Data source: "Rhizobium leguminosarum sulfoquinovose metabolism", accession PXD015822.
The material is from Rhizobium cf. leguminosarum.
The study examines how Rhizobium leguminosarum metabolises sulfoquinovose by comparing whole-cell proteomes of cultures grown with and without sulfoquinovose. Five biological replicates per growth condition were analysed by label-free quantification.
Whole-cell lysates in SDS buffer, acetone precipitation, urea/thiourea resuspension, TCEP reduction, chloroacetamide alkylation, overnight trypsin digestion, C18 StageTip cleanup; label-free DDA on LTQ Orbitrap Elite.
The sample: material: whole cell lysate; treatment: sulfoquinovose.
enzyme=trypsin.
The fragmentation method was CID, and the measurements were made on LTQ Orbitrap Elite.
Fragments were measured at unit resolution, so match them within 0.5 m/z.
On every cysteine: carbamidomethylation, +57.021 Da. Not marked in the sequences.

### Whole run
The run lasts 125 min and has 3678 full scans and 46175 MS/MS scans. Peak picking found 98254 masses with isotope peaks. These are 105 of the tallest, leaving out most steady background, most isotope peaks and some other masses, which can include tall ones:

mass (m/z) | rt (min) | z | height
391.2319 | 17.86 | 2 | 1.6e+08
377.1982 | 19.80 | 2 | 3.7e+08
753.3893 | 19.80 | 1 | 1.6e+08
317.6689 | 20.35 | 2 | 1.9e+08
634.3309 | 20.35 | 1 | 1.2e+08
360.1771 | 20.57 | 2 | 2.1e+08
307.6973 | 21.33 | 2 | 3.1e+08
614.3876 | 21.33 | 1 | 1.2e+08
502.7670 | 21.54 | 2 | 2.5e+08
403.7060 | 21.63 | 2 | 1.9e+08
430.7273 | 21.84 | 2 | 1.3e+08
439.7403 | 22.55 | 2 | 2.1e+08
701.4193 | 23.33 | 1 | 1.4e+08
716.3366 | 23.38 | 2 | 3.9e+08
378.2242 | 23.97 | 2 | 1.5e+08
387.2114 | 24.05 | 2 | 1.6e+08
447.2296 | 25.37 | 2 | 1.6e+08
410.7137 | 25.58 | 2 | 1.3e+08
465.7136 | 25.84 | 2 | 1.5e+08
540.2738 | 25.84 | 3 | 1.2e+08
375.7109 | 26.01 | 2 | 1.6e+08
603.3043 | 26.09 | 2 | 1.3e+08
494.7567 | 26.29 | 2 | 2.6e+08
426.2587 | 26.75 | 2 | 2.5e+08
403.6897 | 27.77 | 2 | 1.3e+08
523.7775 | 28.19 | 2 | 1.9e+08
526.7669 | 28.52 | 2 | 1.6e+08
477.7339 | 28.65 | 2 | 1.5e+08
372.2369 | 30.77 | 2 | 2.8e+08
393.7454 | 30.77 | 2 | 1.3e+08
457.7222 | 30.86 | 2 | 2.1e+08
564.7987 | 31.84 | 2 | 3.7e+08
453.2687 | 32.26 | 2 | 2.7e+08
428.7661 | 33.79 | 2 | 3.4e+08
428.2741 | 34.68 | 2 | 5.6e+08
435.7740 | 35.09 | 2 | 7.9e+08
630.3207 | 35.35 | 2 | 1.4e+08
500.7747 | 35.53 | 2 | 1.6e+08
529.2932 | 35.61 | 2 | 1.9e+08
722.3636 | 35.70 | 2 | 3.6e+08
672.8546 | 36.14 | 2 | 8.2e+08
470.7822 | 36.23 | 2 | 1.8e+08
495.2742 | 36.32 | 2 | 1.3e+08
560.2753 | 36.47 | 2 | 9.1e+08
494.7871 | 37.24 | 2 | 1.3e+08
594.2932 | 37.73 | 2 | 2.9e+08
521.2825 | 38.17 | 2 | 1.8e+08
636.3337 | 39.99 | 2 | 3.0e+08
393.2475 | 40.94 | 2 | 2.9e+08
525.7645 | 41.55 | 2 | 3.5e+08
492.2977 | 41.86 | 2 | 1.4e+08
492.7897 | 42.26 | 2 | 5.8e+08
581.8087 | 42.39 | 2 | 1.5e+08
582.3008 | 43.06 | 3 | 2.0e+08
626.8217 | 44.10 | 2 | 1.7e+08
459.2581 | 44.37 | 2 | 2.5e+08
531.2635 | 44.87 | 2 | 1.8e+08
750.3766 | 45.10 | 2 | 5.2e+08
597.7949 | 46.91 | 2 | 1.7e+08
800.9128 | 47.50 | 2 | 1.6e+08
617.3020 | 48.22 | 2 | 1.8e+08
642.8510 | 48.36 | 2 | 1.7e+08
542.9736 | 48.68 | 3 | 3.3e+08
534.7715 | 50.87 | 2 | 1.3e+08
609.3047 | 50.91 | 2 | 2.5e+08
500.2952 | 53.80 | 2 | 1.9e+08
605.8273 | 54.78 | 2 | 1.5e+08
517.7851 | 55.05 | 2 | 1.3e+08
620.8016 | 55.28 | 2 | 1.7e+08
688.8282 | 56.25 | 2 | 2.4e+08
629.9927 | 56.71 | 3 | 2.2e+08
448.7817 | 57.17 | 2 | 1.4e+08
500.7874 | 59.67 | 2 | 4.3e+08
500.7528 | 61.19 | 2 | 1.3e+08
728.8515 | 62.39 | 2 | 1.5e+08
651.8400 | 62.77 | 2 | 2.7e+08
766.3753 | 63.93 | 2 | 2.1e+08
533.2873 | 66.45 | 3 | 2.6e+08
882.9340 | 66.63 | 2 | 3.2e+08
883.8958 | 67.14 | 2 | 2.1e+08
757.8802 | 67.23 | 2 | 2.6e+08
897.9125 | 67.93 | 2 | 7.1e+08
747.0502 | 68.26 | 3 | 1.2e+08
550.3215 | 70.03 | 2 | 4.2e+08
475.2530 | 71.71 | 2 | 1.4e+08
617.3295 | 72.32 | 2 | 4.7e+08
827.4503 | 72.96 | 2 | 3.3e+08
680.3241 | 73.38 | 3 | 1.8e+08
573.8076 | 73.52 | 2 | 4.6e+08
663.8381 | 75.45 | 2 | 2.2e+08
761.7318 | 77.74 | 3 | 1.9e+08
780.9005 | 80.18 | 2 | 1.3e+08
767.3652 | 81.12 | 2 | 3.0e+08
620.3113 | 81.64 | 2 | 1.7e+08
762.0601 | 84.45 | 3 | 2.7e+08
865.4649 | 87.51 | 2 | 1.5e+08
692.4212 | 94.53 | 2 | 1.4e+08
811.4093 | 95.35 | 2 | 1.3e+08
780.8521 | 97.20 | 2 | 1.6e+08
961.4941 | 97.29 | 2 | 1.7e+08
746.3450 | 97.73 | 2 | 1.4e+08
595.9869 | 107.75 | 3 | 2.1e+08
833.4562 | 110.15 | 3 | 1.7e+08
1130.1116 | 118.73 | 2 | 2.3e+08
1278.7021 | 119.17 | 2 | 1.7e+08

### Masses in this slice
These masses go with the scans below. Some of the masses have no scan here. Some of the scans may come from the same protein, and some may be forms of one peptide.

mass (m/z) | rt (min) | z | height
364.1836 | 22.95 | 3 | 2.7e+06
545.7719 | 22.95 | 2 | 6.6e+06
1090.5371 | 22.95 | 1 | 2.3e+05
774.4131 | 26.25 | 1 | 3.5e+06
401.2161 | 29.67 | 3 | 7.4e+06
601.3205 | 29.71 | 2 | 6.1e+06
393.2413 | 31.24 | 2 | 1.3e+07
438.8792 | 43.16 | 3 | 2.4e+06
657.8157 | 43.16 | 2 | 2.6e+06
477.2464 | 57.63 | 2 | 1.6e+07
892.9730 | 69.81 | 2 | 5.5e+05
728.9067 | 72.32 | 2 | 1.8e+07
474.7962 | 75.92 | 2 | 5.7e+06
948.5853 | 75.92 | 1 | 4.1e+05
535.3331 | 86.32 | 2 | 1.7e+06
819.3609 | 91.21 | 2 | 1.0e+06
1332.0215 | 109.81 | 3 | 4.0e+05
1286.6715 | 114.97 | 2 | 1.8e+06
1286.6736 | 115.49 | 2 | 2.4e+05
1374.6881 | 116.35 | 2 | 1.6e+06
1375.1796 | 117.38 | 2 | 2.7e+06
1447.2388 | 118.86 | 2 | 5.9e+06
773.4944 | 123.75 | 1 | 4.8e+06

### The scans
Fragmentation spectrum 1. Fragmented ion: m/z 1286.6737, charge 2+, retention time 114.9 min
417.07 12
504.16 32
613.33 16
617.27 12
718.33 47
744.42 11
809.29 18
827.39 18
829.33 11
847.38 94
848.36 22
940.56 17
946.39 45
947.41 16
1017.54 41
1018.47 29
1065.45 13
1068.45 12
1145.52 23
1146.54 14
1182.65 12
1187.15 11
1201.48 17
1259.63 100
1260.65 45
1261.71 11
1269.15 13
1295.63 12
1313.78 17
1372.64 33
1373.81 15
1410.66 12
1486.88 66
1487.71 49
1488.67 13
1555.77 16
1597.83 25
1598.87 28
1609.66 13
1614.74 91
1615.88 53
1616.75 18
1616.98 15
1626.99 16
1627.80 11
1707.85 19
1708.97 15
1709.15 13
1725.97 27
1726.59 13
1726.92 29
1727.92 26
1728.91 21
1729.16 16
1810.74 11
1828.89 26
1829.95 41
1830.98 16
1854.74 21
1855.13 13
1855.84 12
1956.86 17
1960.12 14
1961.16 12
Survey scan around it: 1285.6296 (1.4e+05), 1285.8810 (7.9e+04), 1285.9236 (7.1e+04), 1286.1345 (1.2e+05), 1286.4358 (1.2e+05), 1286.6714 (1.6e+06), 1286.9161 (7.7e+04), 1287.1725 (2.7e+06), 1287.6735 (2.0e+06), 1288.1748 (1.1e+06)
Fragment assignments:
m/z 417.07: y4
m/z 504.16: y5
m/z 613.33: b6
m/z 617.27: y6
m/z 718.33: y7
m/z 744.42: b7
m/z 827.39: b8-18
m/z 829.33: y8-18
m/z 847.38: y8
m/z 848.36: y8+i
m/z 940.56: b9-18
m/z 946.39: y9
m/z 947.41: y9+i
m/z 1017.54: y10
m/z 1018.47: y10+i
m/z 1065.45: y20(2+)
m/z 1068.45: b10-18
m/z 1145.52: y11
m/z 1146.54: y11+i
m/z 1182.65: b11-18
m/z 1259.63: y12
m/z 1260.65: y12+i
m/z 1295.63: b12-18
m/z 1313.78: b12
m/z 1372.64: y13
m/z 1373.81: y13+i
m/z 1410.66: b13-17
m/z 1486.88: y14
m/z 1487.71: y14+i
m/z 1555.77: b14
m/z 1597.83: y15-17
m/z 1614.74: y15
m/z 1615.88: y15+i
m/z 1707.85: b16-18
m/z 1708.97: b16-18+i
m/z 1725.97: b16
m/z 1828.89: y17
Peptide: LSELGLMTIQNINQAVETLSGGQR, 0.99
Protein: Sugar ABC transporter ATP-binding protein (HLI17_32805, A0A7Y2W9M0, Rhizobium laguerreae)

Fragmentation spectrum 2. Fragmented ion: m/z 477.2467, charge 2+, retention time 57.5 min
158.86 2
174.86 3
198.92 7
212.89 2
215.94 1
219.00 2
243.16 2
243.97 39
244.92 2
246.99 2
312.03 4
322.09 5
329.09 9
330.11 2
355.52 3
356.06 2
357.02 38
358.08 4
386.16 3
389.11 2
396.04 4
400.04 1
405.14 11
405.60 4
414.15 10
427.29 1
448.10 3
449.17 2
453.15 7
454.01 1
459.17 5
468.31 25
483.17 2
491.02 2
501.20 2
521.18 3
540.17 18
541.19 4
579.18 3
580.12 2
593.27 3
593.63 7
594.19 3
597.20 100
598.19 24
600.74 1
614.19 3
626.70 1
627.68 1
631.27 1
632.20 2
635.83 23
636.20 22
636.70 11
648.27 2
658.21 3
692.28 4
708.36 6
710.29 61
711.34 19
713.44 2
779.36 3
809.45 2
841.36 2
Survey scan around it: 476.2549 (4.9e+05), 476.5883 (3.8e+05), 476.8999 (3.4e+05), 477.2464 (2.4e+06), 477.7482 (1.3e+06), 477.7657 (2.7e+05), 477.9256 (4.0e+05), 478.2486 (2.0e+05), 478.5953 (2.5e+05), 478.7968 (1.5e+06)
Fragment assignments:
m/z 243.97: b3
m/z 322.09: y2
m/z 329.09: a4
m/z 357.02: b4
m/z 358.08: b4+i
m/z 386.16: a5
m/z 405.14: y7(2+)
m/z 414.15: b5
m/z 453.15: y3
m/z 454.01: y3+i
m/z 468.31: precursor-18(2+)
m/z 483.17: b6-18
m/z 501.20: b6
m/z 540.17: y4
m/z 541.19: y4+i
m/z 579.18: y5-18
m/z 597.20: y5
m/z 598.19: y5+i
m/z 614.19: b7-18
m/z 692.28: y6-18
m/z 710.29: y6
m/z 711.34: y6+i
m/z 779.36: b8
Peptide: SGVLGSMFR, 0.99
Protein: Sugar ABC transporter ATP-binding protein (HLI17_32805, A0A7Y2W9M0, Rhizobium laguerreae)

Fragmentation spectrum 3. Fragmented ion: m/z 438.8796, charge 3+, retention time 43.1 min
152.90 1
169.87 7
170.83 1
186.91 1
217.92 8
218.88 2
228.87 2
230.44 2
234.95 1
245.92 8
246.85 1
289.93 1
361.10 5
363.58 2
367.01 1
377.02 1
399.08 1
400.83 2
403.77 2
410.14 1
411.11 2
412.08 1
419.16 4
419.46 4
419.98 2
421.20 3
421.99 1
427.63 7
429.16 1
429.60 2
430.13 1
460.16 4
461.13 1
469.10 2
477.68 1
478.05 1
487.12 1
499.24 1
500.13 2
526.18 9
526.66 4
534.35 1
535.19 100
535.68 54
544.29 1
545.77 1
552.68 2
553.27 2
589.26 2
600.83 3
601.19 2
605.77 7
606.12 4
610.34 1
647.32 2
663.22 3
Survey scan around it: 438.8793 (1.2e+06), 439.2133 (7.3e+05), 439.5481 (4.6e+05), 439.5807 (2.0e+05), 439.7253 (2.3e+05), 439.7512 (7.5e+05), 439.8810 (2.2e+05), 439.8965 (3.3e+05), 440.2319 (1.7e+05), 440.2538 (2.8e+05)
Fragment assignments:
m/z 245.92: b2
m/z 361.10: y3
m/z 460.16: y4
m/z 461.13: y4+i
m/z 526.18: y9-18(2+)
m/z 535.19: y9(2+)
m/z 589.26: y5
m/z 600.83: y10(2+)
Peptide: NMPHVFEVADR, 0.99
Protein: Sugar ABC transporter ATP-binding protein (HLI17_32805, A0A7Y2W9M0, Rhizobium laguerreae)

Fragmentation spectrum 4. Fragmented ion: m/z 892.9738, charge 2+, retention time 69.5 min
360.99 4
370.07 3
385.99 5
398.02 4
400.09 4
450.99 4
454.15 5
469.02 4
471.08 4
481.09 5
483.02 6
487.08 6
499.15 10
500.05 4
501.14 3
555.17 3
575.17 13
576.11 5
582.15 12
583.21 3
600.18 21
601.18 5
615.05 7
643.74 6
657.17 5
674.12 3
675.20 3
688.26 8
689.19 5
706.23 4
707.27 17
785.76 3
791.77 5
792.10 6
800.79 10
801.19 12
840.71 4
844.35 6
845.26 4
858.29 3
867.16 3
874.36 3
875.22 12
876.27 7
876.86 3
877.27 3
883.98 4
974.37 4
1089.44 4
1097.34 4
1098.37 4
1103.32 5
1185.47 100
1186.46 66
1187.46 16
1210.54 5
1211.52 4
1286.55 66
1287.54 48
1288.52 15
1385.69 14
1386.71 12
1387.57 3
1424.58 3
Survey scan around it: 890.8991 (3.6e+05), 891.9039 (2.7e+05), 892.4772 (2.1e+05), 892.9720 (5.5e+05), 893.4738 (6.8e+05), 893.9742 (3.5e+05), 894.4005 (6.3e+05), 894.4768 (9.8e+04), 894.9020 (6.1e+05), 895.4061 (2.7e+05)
Fragment assignments:
m/z 360.99: y3
m/z 400.09: b5
m/z 471.08: a6
m/z 481.09: b6-18
m/z 499.15: b6
m/z 500.05: b6+i
m/z 575.17: y5
m/z 576.11: y5+i
m/z 582.15: b7-18
m/z 600.18: b7
m/z 601.18: b7+i
m/z 643.74: y12(2+)
m/z 688.26: y6
m/z 801.19: y16(2+)
m/z 844.35: y8
m/z 845.26: y8+i
m/z 883.98: precursor-18(2+)
m/z 1097.34: b12
m/z 1185.47: y11
m/z 1186.46: y11+i
m/z 1210.54: b13
m/z 1211.52: b13+i
m/z 1286.55: y12
m/z 1287.54: y12+i
m/z 1385.69: y13
m/z 1386.71: y13+i
m/z 1424.58: b15
Peptide: AISGAVTPDEGVITLEGR, 0.99
Protein: Sugar ABC transporter ATP-binding protein (HLI17_32805, A0A7Y2W9M0, Rhizobium laguerreae)

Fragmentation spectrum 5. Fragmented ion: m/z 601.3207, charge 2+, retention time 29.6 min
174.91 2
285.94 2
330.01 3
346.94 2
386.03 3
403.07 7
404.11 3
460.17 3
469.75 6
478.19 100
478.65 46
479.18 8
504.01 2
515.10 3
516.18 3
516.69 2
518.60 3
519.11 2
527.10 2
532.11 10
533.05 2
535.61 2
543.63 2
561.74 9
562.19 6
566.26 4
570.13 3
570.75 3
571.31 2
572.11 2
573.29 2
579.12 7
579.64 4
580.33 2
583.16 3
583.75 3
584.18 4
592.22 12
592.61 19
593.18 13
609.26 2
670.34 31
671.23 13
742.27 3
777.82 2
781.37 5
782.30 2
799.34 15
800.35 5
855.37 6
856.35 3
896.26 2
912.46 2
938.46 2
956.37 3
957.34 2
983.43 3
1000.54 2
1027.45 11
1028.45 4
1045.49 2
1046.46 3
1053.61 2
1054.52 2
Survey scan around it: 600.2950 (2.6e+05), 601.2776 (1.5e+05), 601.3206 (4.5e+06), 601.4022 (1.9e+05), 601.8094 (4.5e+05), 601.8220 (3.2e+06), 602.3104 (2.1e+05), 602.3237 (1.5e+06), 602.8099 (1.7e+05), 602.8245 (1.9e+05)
Fragment assignments:
m/z 174.91: y1
m/z 330.01: y3-17
m/z 386.03: b3-17
m/z 403.07: b3
m/z 460.17: y4
m/z 478.19: y8(2+)
m/z 515.10: b4-17
m/z 532.11: b4
m/z 533.05: b4+i
m/z 592.22: precursor-18(2+)
m/z 593.18: precursor-17(2+)
m/z 670.34: y6
m/z 671.23: y6+i
m/z 742.27: b6
m/z 781.37: y7-18
m/z 799.34: y7
m/z 800.35: y7+i
m/z 855.37: b7
m/z 856.35: b7+i
m/z 956.37: b8
m/z 957.34: b8+i
m/z 1027.45: b9
m/z 1028.45: b9+i
Peptide: MDREPLLTAR, 0.99
Protein: Sugar ABC transporter ATP-binding protein (HLI17_32805, A0A7Y2W9M0, Rhizobium laguerreae)

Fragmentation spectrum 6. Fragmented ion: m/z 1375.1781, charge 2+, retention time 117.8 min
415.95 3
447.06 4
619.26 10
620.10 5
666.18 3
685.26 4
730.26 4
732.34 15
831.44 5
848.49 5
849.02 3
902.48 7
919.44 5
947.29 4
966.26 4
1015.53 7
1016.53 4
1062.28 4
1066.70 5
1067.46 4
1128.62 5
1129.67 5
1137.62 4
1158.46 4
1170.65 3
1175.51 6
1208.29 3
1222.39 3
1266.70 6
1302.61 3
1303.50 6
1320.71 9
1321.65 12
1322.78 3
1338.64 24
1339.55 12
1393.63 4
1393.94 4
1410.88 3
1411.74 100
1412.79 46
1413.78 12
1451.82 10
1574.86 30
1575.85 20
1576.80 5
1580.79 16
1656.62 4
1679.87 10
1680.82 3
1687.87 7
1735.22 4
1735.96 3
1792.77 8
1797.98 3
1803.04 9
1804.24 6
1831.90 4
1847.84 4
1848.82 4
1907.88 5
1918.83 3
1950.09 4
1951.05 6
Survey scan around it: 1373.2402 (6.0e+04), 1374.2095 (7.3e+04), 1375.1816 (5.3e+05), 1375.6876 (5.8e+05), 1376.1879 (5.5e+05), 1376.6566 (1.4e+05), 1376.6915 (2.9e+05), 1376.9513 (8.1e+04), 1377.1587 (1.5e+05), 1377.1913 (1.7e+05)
Fragment assignments:
m/z 619.26: y7
m/z 620.10: y7+i
m/z 685.26: b7
m/z 732.34: y8
m/z 831.44: y9
m/z 902.48: y10
m/z 919.44: a9
m/z 1015.53: y11
m/z 1016.53: y11+i
m/z 1128.62: y12
m/z 1129.67: y12+i
m/z 1158.46: b11-17
m/z 1175.51: b11
m/z 1320.71: b12-18
m/z 1321.65: b12-17
m/z 1322.78: b12-17+i
m/z 1338.64: b12
m/z 1339.55: b12+i
m/z 1393.63: y15-18
m/z 1411.74: y15
m/z 1412.79: y15+i
m/z 1574.86: y16
m/z 1575.85: y16+i
m/z 1687.87: y17
m/z 1803.04: y18
m/z 1847.84: b17
m/z 1848.82: b17+i
m/z 1918.83: b18
m/z 1950.09: y19
m/z 1951.05: y19+i
Peptide: VTALDNADFDLYPGEILAVIGDN[Deamidated]GAGK, 0.90
Protein: Sugar ABC transporter ATP-binding protein (HLI17_32805, A0A7Y2W9M0, Rhizobium laguerreae)

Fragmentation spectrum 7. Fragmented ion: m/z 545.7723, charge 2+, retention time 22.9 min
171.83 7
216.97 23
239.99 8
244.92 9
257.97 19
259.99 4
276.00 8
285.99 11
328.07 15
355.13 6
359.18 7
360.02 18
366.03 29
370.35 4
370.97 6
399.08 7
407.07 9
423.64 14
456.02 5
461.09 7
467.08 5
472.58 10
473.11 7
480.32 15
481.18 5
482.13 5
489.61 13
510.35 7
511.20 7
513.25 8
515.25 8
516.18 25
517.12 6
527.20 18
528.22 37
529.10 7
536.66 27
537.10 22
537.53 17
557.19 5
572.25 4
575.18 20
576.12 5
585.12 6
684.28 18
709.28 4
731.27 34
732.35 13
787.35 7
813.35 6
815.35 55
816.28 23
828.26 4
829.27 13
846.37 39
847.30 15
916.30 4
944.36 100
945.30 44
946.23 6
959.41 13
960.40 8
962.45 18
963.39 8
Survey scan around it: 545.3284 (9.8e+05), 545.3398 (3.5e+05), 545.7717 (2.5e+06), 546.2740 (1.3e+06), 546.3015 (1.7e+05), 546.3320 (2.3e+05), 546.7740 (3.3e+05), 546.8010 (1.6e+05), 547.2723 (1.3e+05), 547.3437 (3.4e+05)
Fragment assignments:
m/z 216.97: a2
m/z 244.92: b2
m/z 276.00: y2
m/z 360.02: b3
m/z 366.03: y6(2+)
m/z 407.07: y3
m/z 423.64: y7(2+)
m/z 461.09: y4-17
m/z 480.32: y8(2+)
m/z 516.18: b4
m/z 517.12: b4+i
m/z 536.66: precursor-18(2+)
m/z 557.19: y5-18
m/z 575.18: y5
m/z 576.12: y5+i
m/z 684.28: b6
m/z 731.27: y6
m/z 732.35: y6+i
m/z 787.35: a7
m/z 815.35: b7
m/z 816.28: b7+i
m/z 828.26: y7-18
m/z 829.27: y7-17
m/z 846.37: y7
m/z 847.30: y7+i
m/z 944.36: b8
m/z 945.30: b8+i
m/z 959.41: y8
m/z 960.40: y8+i
Peptide: MLDRPAMEK, 0.99
Protein: Sugar ABC transporter ATP-binding protein (HLI17_32805, A0A7Y2W9M0, Rhizobium laguerreae)

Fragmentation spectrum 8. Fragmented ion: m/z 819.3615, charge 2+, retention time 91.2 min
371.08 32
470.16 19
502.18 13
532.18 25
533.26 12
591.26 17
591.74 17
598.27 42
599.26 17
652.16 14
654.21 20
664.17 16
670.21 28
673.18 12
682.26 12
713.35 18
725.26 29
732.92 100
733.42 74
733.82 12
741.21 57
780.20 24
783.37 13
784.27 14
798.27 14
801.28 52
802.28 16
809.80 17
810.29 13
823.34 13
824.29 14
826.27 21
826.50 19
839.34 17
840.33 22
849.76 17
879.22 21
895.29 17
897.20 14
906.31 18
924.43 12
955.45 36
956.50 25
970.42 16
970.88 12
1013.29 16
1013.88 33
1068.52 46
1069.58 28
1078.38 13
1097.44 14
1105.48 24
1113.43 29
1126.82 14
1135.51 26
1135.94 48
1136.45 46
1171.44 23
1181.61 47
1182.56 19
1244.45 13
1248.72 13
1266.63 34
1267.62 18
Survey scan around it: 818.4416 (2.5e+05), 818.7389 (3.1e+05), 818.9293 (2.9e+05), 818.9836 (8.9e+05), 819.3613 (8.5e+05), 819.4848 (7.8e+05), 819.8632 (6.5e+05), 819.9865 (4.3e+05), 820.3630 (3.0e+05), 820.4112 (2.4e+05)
Fragment assignments:
m/z 371.08: y7(2+)
m/z 652.16: y6-18
m/z 670.21: y6
m/z 673.18: y13(2+)
m/z 741.21: y7
m/z 780.20: b7-18
m/z 798.27: b7
m/z 810.29: precursor-18(2+)
m/z 823.34: y8-17
m/z 840.33: y8
m/z 879.22: b8-18
m/z 897.20: b8
m/z 1097.44: b10-18
m/z 1113.43: y11
m/z 1244.45: y12 or b11-18
Peptide: EYTMSDAVAFM[Oxidation]TGAK, 0.90
Protein: Sugar ABC transporter ATP-binding protein (HLI17_32805, A0A7Y2W9M0, Rhizobium laguerreae)

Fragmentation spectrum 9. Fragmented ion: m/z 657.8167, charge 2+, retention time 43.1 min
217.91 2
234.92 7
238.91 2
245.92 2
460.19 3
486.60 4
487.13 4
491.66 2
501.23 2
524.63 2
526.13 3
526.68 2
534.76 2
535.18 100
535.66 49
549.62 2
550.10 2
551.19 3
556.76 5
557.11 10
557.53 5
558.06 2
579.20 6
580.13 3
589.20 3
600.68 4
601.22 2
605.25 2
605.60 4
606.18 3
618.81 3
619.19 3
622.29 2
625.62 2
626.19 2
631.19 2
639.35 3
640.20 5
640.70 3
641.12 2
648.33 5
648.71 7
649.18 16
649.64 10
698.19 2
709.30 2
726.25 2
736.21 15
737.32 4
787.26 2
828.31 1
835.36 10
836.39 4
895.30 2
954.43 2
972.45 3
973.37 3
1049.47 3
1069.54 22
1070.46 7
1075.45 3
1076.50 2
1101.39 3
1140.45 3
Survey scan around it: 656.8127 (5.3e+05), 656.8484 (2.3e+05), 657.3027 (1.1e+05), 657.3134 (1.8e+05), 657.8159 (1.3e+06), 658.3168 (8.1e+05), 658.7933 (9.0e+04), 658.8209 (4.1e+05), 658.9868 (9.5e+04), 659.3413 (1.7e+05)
Same neutral mass as scan 3, in a different charge state and at about the same time. Shared peaks include that scan's y4, y5 and y9(2+).
Fragment assignments:
m/z 460.19: y4
m/z 535.18: y9(2+)
m/z 551.19: a5
m/z 579.20: b5
m/z 580.13: b5+i
m/z 589.20: y5
m/z 648.71: precursor-18(2+)
m/z 649.64: precursor-17(2+)
m/z 709.30: b6-17
m/z 726.25: b6
m/z 736.21: y6
m/z 737.32: y6+i
m/z 835.36: y7
m/z 836.39: y7+i
m/z 972.45: y8
m/z 1069.54: y9
m/z 1070.46: y9+i
m/z 1140.45: b10
Peptide: NMPHVFEVADR, 0.99
Protein: Sugar ABC transporter ATP-binding protein (HLI17_32805, A0A7Y2W9M0, Rhizobium laguerreae)

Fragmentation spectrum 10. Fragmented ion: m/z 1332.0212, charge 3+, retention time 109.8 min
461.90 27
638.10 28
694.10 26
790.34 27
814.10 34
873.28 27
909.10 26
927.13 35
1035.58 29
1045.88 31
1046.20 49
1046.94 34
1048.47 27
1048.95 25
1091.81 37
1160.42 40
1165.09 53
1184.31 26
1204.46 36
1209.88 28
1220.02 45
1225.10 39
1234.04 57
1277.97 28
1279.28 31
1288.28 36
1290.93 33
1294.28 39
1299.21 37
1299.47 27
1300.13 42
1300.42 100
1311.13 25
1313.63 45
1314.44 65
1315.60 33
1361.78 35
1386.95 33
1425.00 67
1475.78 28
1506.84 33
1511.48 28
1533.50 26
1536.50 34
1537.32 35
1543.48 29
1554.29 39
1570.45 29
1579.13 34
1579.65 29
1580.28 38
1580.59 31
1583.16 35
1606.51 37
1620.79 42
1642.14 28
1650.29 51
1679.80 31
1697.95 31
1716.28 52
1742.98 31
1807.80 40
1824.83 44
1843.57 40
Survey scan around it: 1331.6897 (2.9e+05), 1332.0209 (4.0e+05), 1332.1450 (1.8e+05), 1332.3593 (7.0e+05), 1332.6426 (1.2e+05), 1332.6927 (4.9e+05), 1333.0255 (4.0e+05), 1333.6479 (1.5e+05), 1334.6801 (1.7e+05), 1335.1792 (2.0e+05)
Fragment assignments: none made
Peptide: no confident match

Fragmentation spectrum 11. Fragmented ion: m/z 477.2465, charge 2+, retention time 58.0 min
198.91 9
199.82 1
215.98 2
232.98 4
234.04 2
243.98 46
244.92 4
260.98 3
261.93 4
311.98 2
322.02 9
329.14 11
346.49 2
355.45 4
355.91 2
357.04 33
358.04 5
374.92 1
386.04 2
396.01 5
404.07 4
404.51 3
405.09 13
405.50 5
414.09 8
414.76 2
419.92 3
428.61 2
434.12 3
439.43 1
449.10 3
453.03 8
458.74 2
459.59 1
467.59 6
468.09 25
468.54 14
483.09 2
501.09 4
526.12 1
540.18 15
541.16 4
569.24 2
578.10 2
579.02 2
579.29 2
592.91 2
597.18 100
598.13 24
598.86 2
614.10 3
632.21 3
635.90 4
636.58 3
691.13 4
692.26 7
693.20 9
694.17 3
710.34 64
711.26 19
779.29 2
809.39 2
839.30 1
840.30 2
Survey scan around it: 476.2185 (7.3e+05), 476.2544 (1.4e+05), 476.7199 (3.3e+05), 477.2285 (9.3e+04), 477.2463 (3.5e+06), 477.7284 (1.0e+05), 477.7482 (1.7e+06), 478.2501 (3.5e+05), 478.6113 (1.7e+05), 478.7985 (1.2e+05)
Same precursor as scan 2. Recurring here: scan 2's b6, b8, y2, y3, y4, y5, y6 and y7(2+).
Fragment assignments:
m/z 243.98: b3
m/z 322.02: y2
m/z 329.14: a4
m/z 357.04: b4
m/z 358.04: b4+i
m/z 405.09: y7(2+)
m/z 414.09: b5
m/z 453.03: y3
m/z 468.09: precursor-18(2+)
m/z 483.09: b6-18
m/z 501.09: b6
m/z 540.18: y4
m/z 541.16: y4+i
m/z 597.18: y5
m/z 598.13: y5+i
m/z 614.10: b7-18
m/z 632.21: b7
m/z 692.26: y6-18
m/z 693.20: y6-17
m/z 694.17: y6-17+i
m/z 710.34: y6
m/z 711.26: y6+i
m/z 779.29: b8
m/z 809.39: y7
Peptide: SGVLGSMFR, 0.99
Protein: Sugar ABC transporter ATP-binding protein (HLI17_32805, A0A7Y2W9M0, Rhizobium laguerreae)

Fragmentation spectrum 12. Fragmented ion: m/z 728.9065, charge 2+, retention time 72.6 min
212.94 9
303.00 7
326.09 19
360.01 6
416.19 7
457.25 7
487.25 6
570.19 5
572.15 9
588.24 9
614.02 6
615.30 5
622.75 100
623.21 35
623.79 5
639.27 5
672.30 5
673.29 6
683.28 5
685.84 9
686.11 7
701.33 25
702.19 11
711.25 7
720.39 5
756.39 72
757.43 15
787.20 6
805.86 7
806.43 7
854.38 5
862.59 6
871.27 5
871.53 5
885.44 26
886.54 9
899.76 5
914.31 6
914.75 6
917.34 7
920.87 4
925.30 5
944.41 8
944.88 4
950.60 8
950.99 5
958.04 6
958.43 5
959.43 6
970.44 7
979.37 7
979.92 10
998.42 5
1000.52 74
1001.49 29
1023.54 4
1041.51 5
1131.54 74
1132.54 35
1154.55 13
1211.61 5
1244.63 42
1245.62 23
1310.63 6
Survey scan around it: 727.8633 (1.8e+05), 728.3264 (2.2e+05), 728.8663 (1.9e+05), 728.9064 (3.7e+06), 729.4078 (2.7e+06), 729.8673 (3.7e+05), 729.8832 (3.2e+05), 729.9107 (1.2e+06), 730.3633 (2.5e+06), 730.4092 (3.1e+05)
Fragment assignments:
m/z 212.94: b2
m/z 303.00: y3
m/z 326.09: b3
m/z 416.19: y4
m/z 457.25: b4
m/z 487.25: y5
m/z 572.15: b5
m/z 622.75: y12(2+)
m/z 673.29: a6
m/z 683.28: b6-18
m/z 701.33: b6
m/z 702.19: b6+i
m/z 756.39: y8
m/z 757.43: y8+i
m/z 885.44: y9
m/z 886.54: y9+i
m/z 970.44: b9
m/z 1000.52: y10
m/z 1001.49: y10+i
m/z 1023.54: b10-18
m/z 1041.51: b10
m/z 1131.54: y11
m/z 1132.54: y11+i
m/z 1154.55: b11
m/z 1211.61: b12
m/z 1244.63: y12
m/z 1245.62: y12+i
m/z 1310.63: b13
Peptide: VIIMDEPTAALGVK, 0.99
Protein: Sugar ABC transporter ATP-binding protein (HLI17_32805, A0A7Y2W9M0, Rhizobium laguerreae)

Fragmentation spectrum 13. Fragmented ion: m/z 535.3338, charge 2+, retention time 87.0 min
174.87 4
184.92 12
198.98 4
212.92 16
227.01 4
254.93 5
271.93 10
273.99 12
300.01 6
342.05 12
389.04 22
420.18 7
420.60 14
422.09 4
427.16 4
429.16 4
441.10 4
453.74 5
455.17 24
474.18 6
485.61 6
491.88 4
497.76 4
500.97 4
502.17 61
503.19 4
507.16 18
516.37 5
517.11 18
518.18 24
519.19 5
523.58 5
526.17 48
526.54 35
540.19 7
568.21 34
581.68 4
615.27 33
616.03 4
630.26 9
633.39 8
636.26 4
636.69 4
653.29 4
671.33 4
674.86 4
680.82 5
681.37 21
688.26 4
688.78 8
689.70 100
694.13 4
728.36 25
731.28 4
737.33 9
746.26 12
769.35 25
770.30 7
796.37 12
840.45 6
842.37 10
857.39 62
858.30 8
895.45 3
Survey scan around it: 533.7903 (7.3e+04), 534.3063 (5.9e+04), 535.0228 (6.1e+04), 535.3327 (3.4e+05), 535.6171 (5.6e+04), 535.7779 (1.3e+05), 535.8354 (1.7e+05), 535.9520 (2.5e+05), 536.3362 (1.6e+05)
Fragment assignments:
m/z 174.87: y1
m/z 184.92: a2
m/z 212.92: b2
m/z 273.99: y2
m/z 342.05: b3
m/z 389.04: y3
m/z 427.16: a4
m/z 429.16: y7(2+)
m/z 455.17: b4
m/z 502.17: y4
m/z 503.19: y4+i
m/z 526.17: precursor-18(2+)
m/z 568.21: b5
m/z 615.27: y5
m/z 681.37: b6
m/z 728.36: y6
m/z 796.37: b7
m/z 840.45: y7-17
m/z 857.39: y7
m/z 858.30: y7+i
m/z 895.45: b8
Peptide: VLELILDVR, 0.99
Protein: Sugar ABC transporter ATP-binding protein (HLI17_32805, A0A7Y2W9M0, Rhizobium laguerreae)

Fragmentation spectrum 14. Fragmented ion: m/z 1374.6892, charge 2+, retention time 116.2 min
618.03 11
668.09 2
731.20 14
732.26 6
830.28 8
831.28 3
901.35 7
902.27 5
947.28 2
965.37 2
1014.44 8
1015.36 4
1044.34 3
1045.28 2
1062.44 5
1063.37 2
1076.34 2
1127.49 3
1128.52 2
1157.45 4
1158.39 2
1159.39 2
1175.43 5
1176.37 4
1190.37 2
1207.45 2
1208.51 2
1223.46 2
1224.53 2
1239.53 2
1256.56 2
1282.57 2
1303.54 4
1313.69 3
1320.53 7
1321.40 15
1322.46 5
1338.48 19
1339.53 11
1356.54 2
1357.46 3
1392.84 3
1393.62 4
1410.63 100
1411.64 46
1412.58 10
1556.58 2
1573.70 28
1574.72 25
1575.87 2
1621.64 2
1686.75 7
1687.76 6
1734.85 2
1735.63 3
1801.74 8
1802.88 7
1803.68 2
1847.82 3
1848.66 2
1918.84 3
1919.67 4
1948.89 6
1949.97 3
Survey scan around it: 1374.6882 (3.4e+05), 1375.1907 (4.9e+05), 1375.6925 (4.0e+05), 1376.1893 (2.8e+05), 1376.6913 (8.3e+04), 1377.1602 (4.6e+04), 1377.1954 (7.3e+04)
Relative to scan 6, the neutral mass is about 0.98 Da lighter. The peaks in common include scan 6's b11, b12, b17 and b18.
Fragment assignments:
m/z 618.03: y7
m/z 668.09: b7-17
m/z 731.20: y8
m/z 732.26: y8+i
m/z 830.28: y9
m/z 831.28: y9+i
m/z 901.35: y10
m/z 902.27: y10+i
m/z 947.28: b9
m/z 1014.44: y11
m/z 1015.36: y11+i
m/z 1044.34: b10-18
m/z 1062.44: b10
m/z 1063.37: b10+i
m/z 1127.49: y12
m/z 1128.52: y12+i
m/z 1157.45: b11-18
m/z 1175.43: b11
m/z 1176.37: b11+i
m/z 1256.56: y13
m/z 1313.69: y14
m/z 1320.53: b12-18
m/z 1321.40: b12-17
m/z 1322.46: b12-17+i
m/z 1338.48: b12
m/z 1339.53: b12+i
m/z 1393.62: y15-17
m/z 1410.63: y15
m/z 1411.64: y15+i
m/z 1573.70: y16
m/z 1574.72: y16+i
m/z 1621.64: b15
m/z 1686.75: y17
m/z 1687.76: y17+i
m/z 1801.74: y18
m/z 1802.88: y18+i
m/z 1847.82: b17
m/z 1848.66: b17+i
m/z 1918.84: b18
m/z 1919.67: b18+i
m/z 1948.89: y19
m/z 1949.97: y19+i
Peptide: VTALDNADFDLYPGEILAVIGDNGAGK, 0.99
Protein: Sugar ABC transporter ATP-binding protein (HLI17_32805, A0A7Y2W9M0, Rhizobium laguerreae)

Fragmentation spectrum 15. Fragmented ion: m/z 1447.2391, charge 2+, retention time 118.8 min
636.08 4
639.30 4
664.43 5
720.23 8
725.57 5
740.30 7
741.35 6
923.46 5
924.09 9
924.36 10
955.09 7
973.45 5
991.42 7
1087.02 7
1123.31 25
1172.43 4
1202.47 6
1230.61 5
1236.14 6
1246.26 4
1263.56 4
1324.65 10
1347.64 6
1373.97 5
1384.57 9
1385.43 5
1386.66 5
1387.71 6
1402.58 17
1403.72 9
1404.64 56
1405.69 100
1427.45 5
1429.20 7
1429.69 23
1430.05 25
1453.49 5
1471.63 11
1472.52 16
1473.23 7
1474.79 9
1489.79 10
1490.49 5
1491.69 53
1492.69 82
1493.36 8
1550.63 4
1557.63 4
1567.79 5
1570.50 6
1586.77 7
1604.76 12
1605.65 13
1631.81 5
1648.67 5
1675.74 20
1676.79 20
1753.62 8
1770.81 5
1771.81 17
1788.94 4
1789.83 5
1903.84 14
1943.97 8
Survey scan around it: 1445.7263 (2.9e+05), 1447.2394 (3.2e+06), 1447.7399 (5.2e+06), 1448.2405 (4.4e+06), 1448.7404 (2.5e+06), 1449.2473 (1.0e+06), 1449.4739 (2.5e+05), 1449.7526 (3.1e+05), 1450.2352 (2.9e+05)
Fragment assignments:
m/z 720.23: y6-17
m/z 923.46: y8
m/z 973.45: b9-18
m/z 991.42: b9
m/z 1123.31: y10
m/z 1384.57: b13-18
m/z 1385.43: b13-18+i
m/z 1386.66: y13-18
m/z 1387.71: y13-17
m/z 1402.58: b13
m/z 1403.72: b13+i
m/z 1404.64: y13
m/z 1471.63: b14-18
m/z 1472.52: b14-17
m/z 1474.79: y14-17
m/z 1489.79: b14
m/z 1491.69: y14
m/z 1604.76: y15
m/z 1605.65: y15+i
m/z 1675.74: y16
m/z 1676.79: y16+i
m/z 1753.62: b17-17
m/z 1771.81: y17-17
m/z 1788.94: y17
m/z 1789.83: y17+i
Peptide: EAGIETVYQNLALSPALSIADNMFLGR, 0.90
Protein: Sugar ABC transporter ATP-binding protein (HLI17_32805, A0A7Y2W9M0, Rhizobium laguerreae)

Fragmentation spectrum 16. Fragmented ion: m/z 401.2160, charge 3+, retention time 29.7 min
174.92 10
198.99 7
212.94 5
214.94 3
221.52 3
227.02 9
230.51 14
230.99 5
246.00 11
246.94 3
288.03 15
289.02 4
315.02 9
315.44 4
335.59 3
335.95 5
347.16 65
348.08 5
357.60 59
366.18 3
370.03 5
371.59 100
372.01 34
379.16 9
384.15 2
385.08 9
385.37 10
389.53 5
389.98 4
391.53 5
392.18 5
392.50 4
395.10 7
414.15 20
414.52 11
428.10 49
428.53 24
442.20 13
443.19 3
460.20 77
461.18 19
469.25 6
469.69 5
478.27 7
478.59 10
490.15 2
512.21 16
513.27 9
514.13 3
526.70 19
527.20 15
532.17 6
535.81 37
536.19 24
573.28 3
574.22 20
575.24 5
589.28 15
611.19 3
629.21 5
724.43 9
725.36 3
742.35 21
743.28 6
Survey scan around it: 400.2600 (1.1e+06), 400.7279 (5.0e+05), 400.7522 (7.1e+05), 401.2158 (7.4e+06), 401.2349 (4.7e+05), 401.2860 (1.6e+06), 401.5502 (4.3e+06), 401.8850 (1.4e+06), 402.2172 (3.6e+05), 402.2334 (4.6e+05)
The same neutral mass as scan 5, in a different charge state and at about the same time. Recurring here: that scan's b4, b6, y1, y4 and y8(2+).
Fragment assignments:
m/z 174.92: y1
m/z 246.00: y2
m/z 315.02: b5(2+)
m/z 347.16: y3
m/z 357.60: y9(3+)
m/z 371.59: b6(2+)
m/z 385.08: b3-18
m/z 428.10: b7(2+)
m/z 442.20: y4-18
m/z 460.20: y4
m/z 461.18: y4+i
m/z 478.27: y8(2+)
m/z 532.17: b4
m/z 535.81: y9(2+)
m/z 573.28: y5
m/z 629.21: b5
m/z 742.35: b6
m/z 743.28: b6+i
Peptide: MDREPLLTAR, 0.99
Protein: Sugar ABC transporter ATP-binding protein (HLI17_32805, A0A7Y2W9M0, Rhizobium laguerreae)

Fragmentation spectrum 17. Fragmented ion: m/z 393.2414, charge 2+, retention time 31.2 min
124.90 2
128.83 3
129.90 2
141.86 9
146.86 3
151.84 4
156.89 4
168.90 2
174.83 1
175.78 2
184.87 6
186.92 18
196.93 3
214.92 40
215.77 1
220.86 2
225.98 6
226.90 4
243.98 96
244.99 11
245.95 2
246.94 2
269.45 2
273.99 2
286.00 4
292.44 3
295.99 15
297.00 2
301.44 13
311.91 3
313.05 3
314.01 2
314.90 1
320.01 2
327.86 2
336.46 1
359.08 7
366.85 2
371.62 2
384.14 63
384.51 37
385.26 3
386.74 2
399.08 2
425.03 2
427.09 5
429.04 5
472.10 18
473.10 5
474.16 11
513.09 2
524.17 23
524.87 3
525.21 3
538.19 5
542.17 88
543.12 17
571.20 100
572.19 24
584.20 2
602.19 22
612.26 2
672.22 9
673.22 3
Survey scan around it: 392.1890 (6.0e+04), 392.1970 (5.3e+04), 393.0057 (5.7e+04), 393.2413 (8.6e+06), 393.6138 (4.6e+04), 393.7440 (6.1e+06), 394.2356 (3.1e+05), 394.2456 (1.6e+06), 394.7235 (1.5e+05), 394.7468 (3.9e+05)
Fragment assignments:
m/z 146.86: y1
m/z 186.92: a2
m/z 196.93: b2-18
m/z 214.92: b2
m/z 225.98: y2-18
m/z 243.98: y2
m/z 295.99: b3-18
m/z 359.08: y3
m/z 384.14: precursor-18(2+)
m/z 427.09: b4
m/z 472.10: y4
m/z 473.10: y4+i
m/z 524.17: b5-18
m/z 542.17: b5
m/z 543.12: b5+i
m/z 571.20: y5
m/z 572.19: y5+i
m/z 672.22: y6
m/z 673.22: y6+i
Peptide: LTVIDPK, 0.99
Protein: Sugar ABC transporter ATP-binding protein (HLI17_32805, A0A7Y2W9M0, Rhizobium laguerreae)

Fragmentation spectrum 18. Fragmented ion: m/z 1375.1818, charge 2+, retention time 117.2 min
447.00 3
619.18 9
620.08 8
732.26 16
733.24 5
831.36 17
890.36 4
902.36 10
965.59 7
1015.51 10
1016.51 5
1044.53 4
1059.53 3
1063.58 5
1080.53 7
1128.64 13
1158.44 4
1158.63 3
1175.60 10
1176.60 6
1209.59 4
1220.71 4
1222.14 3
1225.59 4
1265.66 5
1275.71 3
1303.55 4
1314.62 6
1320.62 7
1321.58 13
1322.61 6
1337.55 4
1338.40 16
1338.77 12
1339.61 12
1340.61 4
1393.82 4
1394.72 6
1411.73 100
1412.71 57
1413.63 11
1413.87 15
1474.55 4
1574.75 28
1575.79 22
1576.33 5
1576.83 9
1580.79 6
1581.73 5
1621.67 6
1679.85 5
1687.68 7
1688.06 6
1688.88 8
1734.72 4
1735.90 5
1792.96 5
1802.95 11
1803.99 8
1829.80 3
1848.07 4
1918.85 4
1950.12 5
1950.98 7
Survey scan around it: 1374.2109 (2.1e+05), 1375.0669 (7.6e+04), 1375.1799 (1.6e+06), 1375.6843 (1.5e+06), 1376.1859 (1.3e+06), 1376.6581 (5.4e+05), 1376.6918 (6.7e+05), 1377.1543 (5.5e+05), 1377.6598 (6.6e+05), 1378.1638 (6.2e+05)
The same precursor as scan 6. Shared peaks include scan 6's y8, y9, y10, y11, y12, y15, y16 and y18.
Fragment assignments:
m/z 619.18: y7
m/z 732.26: y8
m/z 733.24: y8+i
m/z 831.36: y9
m/z 902.36: y10
m/z 1015.51: y11
m/z 1016.51: y11+i
m/z 1044.53: b10-18
m/z 1128.64: y12
m/z 1158.44: b11-17
m/z 1175.60: b11
m/z 1176.60: b11+i
m/z 1314.62: y14
m/z 1320.62: b12-18
m/z 1321.58: b12-17
m/z 1322.61: b12-17+i
m/z 1338.40: b12
m/z 1393.82: y15-18
m/z 1394.72: y15-17
m/z 1411.73: y15
m/z 1412.71: y15+i
m/z 1474.55: b14-18
m/z 1574.75: y16
m/z 1575.79: y16+i
m/z 1621.67: b15
m/z 1734.72: b16
m/z 1735.90: b16+i
m/z 1802.95: y18
m/z 1803.99: y18+i
m/z 1829.80: b17-18
m/z 1918.85: b18
Peptide: VTALDNADFDLYPGEILAVIGDN[Deamidated]GAGK, 0.95
Protein: Sugar ABC transporter ATP-binding protein (HLI17_32805, A0A7Y2W9M0, Rhizobium laguerreae)

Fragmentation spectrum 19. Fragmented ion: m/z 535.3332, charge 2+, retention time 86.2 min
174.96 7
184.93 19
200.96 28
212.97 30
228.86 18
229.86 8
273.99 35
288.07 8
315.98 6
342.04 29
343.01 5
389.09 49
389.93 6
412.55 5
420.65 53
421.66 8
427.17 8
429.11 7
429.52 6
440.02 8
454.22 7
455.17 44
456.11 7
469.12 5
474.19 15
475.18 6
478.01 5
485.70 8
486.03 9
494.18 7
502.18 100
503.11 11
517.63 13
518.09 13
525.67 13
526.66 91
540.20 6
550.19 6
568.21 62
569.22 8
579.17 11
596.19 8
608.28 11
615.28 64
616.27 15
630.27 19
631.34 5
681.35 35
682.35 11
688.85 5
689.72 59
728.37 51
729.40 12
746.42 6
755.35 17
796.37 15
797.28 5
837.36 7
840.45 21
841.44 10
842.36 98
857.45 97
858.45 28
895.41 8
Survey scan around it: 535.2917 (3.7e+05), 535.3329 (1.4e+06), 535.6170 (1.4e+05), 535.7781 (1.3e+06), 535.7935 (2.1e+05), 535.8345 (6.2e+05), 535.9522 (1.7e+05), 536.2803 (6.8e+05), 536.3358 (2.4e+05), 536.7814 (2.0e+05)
Same precursor as scan 13. The peaks in common include scan 13's y1, y2, y3, y4, y5, y6, y7 and y7(2+).
Fragment assignments:
m/z 174.96: y1
m/z 184.93: a2
m/z 212.97: b2
m/z 273.99: y2
m/z 342.04: b3
m/z 389.09: y3
m/z 389.93: y3+i
m/z 427.17: a4
m/z 429.11: y7(2+)
m/z 455.17: b4
m/z 456.11: b4+i
m/z 485.70: y8(2+)
m/z 502.18: y4
m/z 503.11: y4+i
m/z 526.66: precursor-18(2+)
m/z 550.19: b5-18
m/z 568.21: b5
m/z 569.22: b5+i
m/z 615.28: y5
m/z 616.27: y5+i
m/z 681.35: b6
m/z 682.35: b6+i
m/z 728.37: y6
m/z 729.40: y6+i
m/z 796.37: b7
m/z 797.28: b7+i
m/z 840.45: y7-17
m/z 841.44: y7-17+i
m/z 857.45: y7
m/z 858.45: y7+i
m/z 895.41: b8
Peptide: VLELILDVR, 0.99
Protein: Sugar ABC transporter ATP-binding protein (HLI17_32805, A0A7Y2W9M0, Rhizobium laguerreae)

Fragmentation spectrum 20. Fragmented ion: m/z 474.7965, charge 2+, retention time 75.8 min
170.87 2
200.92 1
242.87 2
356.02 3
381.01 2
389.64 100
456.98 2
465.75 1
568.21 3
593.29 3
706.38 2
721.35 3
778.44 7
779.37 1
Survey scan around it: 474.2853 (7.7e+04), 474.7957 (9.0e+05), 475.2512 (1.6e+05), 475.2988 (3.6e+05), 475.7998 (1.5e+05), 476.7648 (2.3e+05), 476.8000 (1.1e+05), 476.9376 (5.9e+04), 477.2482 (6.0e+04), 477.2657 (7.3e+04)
Fragment assignments:
m/z 242.87: y2
m/z 356.02: y3
m/z 381.01: b4
m/z 389.64: y7(2+)
m/z 568.21: y5
m/z 593.29: b6
m/z 706.38: b7
m/z 778.44: y7
m/z 779.37: y7+i
Peptide: GLPIVLISH, 0.95
Protein: Sugar ABC transporter ATP-binding protein (HLI17_32805, A0A7Y2W9M0, Rhizobium laguerreae)

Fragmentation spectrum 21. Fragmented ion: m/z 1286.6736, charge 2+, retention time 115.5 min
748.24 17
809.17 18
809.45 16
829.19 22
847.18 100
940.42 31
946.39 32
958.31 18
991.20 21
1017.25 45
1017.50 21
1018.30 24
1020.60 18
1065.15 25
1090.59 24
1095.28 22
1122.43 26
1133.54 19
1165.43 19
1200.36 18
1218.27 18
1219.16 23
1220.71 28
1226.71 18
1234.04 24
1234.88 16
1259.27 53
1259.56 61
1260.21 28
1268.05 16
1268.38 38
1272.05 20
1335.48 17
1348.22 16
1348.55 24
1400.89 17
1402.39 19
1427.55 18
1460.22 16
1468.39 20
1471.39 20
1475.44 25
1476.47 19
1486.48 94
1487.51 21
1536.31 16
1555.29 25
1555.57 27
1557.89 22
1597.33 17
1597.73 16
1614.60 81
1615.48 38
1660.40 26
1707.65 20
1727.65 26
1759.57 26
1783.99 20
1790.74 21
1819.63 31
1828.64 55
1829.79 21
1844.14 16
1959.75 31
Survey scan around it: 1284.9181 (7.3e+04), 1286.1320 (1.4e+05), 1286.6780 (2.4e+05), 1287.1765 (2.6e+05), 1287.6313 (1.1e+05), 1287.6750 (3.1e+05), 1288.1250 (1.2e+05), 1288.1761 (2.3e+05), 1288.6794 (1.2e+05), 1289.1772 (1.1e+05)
Same precursor as scan 1. Shared peaks include that scan's b14, y8, y9, y10, y12, y14, y15 and y17.
Fragment assignments:
m/z 829.19: y8-18
m/z 847.18: y8
m/z 940.42: b9-18
m/z 946.39: y9
m/z 958.31: b9
m/z 1017.25: y10
m/z 1200.36: b11
m/z 1259.56: y12
m/z 1427.55: b13
m/z 1486.48: y14
m/z 1487.51: y14+i
m/z 1555.57: b14
m/z 1614.60: y15
m/z 1615.48: y15+i
m/z 1707.65: b16-18
m/z 1727.65: y16
m/z 1828.64: y17
m/z 1829.79: y17+i
m/z 1959.75: y18
Peptide: LSELGLMTIQNINQAVETLSGGQR, 0.99
Protein: Sugar ABC transporter ATP-binding protein (HLI17_32805, A0A7Y2W9M0, Rhizobium laguerreae)

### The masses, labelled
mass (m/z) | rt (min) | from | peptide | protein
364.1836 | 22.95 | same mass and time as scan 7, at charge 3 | MLDRPAMEK | Sugar ABC transporter ATP-binding protein (A0A7Y2W9M0)
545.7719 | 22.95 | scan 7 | MLDRPAMEK | Sugar ABC transporter ATP-binding protein (A0A7Y2W9M0)
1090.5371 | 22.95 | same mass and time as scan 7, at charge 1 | MLDRPAMEK | Sugar ABC transporter ATP-binding protein (A0A7Y2W9M0)
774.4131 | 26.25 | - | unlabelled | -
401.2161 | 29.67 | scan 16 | MDREPLLTAR | Sugar ABC transporter ATP-binding protein (A0A7Y2W9M0)
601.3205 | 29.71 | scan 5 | MDREPLLTAR | Sugar ABC transporter ATP-binding protein (A0A7Y2W9M0)
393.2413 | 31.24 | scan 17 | LTVIDPK | Sugar ABC transporter ATP-binding protein (A0A7Y2W9M0)
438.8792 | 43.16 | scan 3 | NMPHVFEVADR | Sugar ABC transporter ATP-binding protein (A0A7Y2W9M0)
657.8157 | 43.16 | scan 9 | NMPHVFEVADR | Sugar ABC transporter ATP-binding protein (A0A7Y2W9M0)
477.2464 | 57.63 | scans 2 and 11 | SGVLGSMFR | Sugar ABC transporter ATP-binding protein (A0A7Y2W9M0)
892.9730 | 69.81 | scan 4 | AISGAVTPDEGVITLEGR | Sugar ABC transporter ATP-binding protein (A0A7Y2W9M0)
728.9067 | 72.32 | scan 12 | VIIMDEPTAALGVK | Sugar ABC transporter ATP-binding protein (A0A7Y2W9M0)
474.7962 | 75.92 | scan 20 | GLPIVLISH | Sugar ABC transporter ATP-binding protein (A0A7Y2W9M0)
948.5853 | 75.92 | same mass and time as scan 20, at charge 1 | GLPIVLISH | Sugar ABC transporter ATP-binding protein (A0A7Y2W9M0)
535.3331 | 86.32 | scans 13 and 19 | VLELILDVR | Sugar ABC transporter ATP-binding protein (A0A7Y2W9M0)
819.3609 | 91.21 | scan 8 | EYTMSDAVAFM[Oxidation]TGAK | Sugar ABC transporter ATP-binding protein (A0A7Y2W9M0)
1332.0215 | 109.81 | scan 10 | unlabelled | -
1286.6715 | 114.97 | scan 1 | LSELGLMTIQNINQAVETLSGGQR | Sugar ABC transporter ATP-binding protein (A0A7Y2W9M0)
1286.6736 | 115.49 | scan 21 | LSELGLMTIQNINQAVETLSGGQR | Sugar ABC transporter ATP-binding protein (A0A7Y2W9M0)
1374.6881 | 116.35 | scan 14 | VTALDNADFDLYPGEILAVIGDNGAGK | Sugar ABC transporter ATP-binding protein (A0A7Y2W9M0)
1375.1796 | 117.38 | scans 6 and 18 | VTALDNADFDLYPGEILAVIGDN[Deamidated]GAGK | Sugar ABC transporter ATP-binding protein (A0A7Y2W9M0)
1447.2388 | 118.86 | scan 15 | EAGIETVYQNLALSPALSIADNMFLGR | Sugar ABC transporter ATP-binding protein (A0A7Y2W9M0)
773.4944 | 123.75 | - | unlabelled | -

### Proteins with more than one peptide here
- Scans 1, 2, 3, 4, 5, 6, 7, 8, 9, 11, 12, 13, 14, 15, 16, 17, 18, 19, 20 and 21: 13 peptides of Sugar ABC transporter ATP-binding protein (HLI17_32805, A0A7Y2W9M0, Rhizobium laguerreae). These scans cover residues 1-10, 19-45, 51-68, 80-106, 111-128, 134-157, 172-185, 190-198, 201-220 and 230-251 of its 260 residues.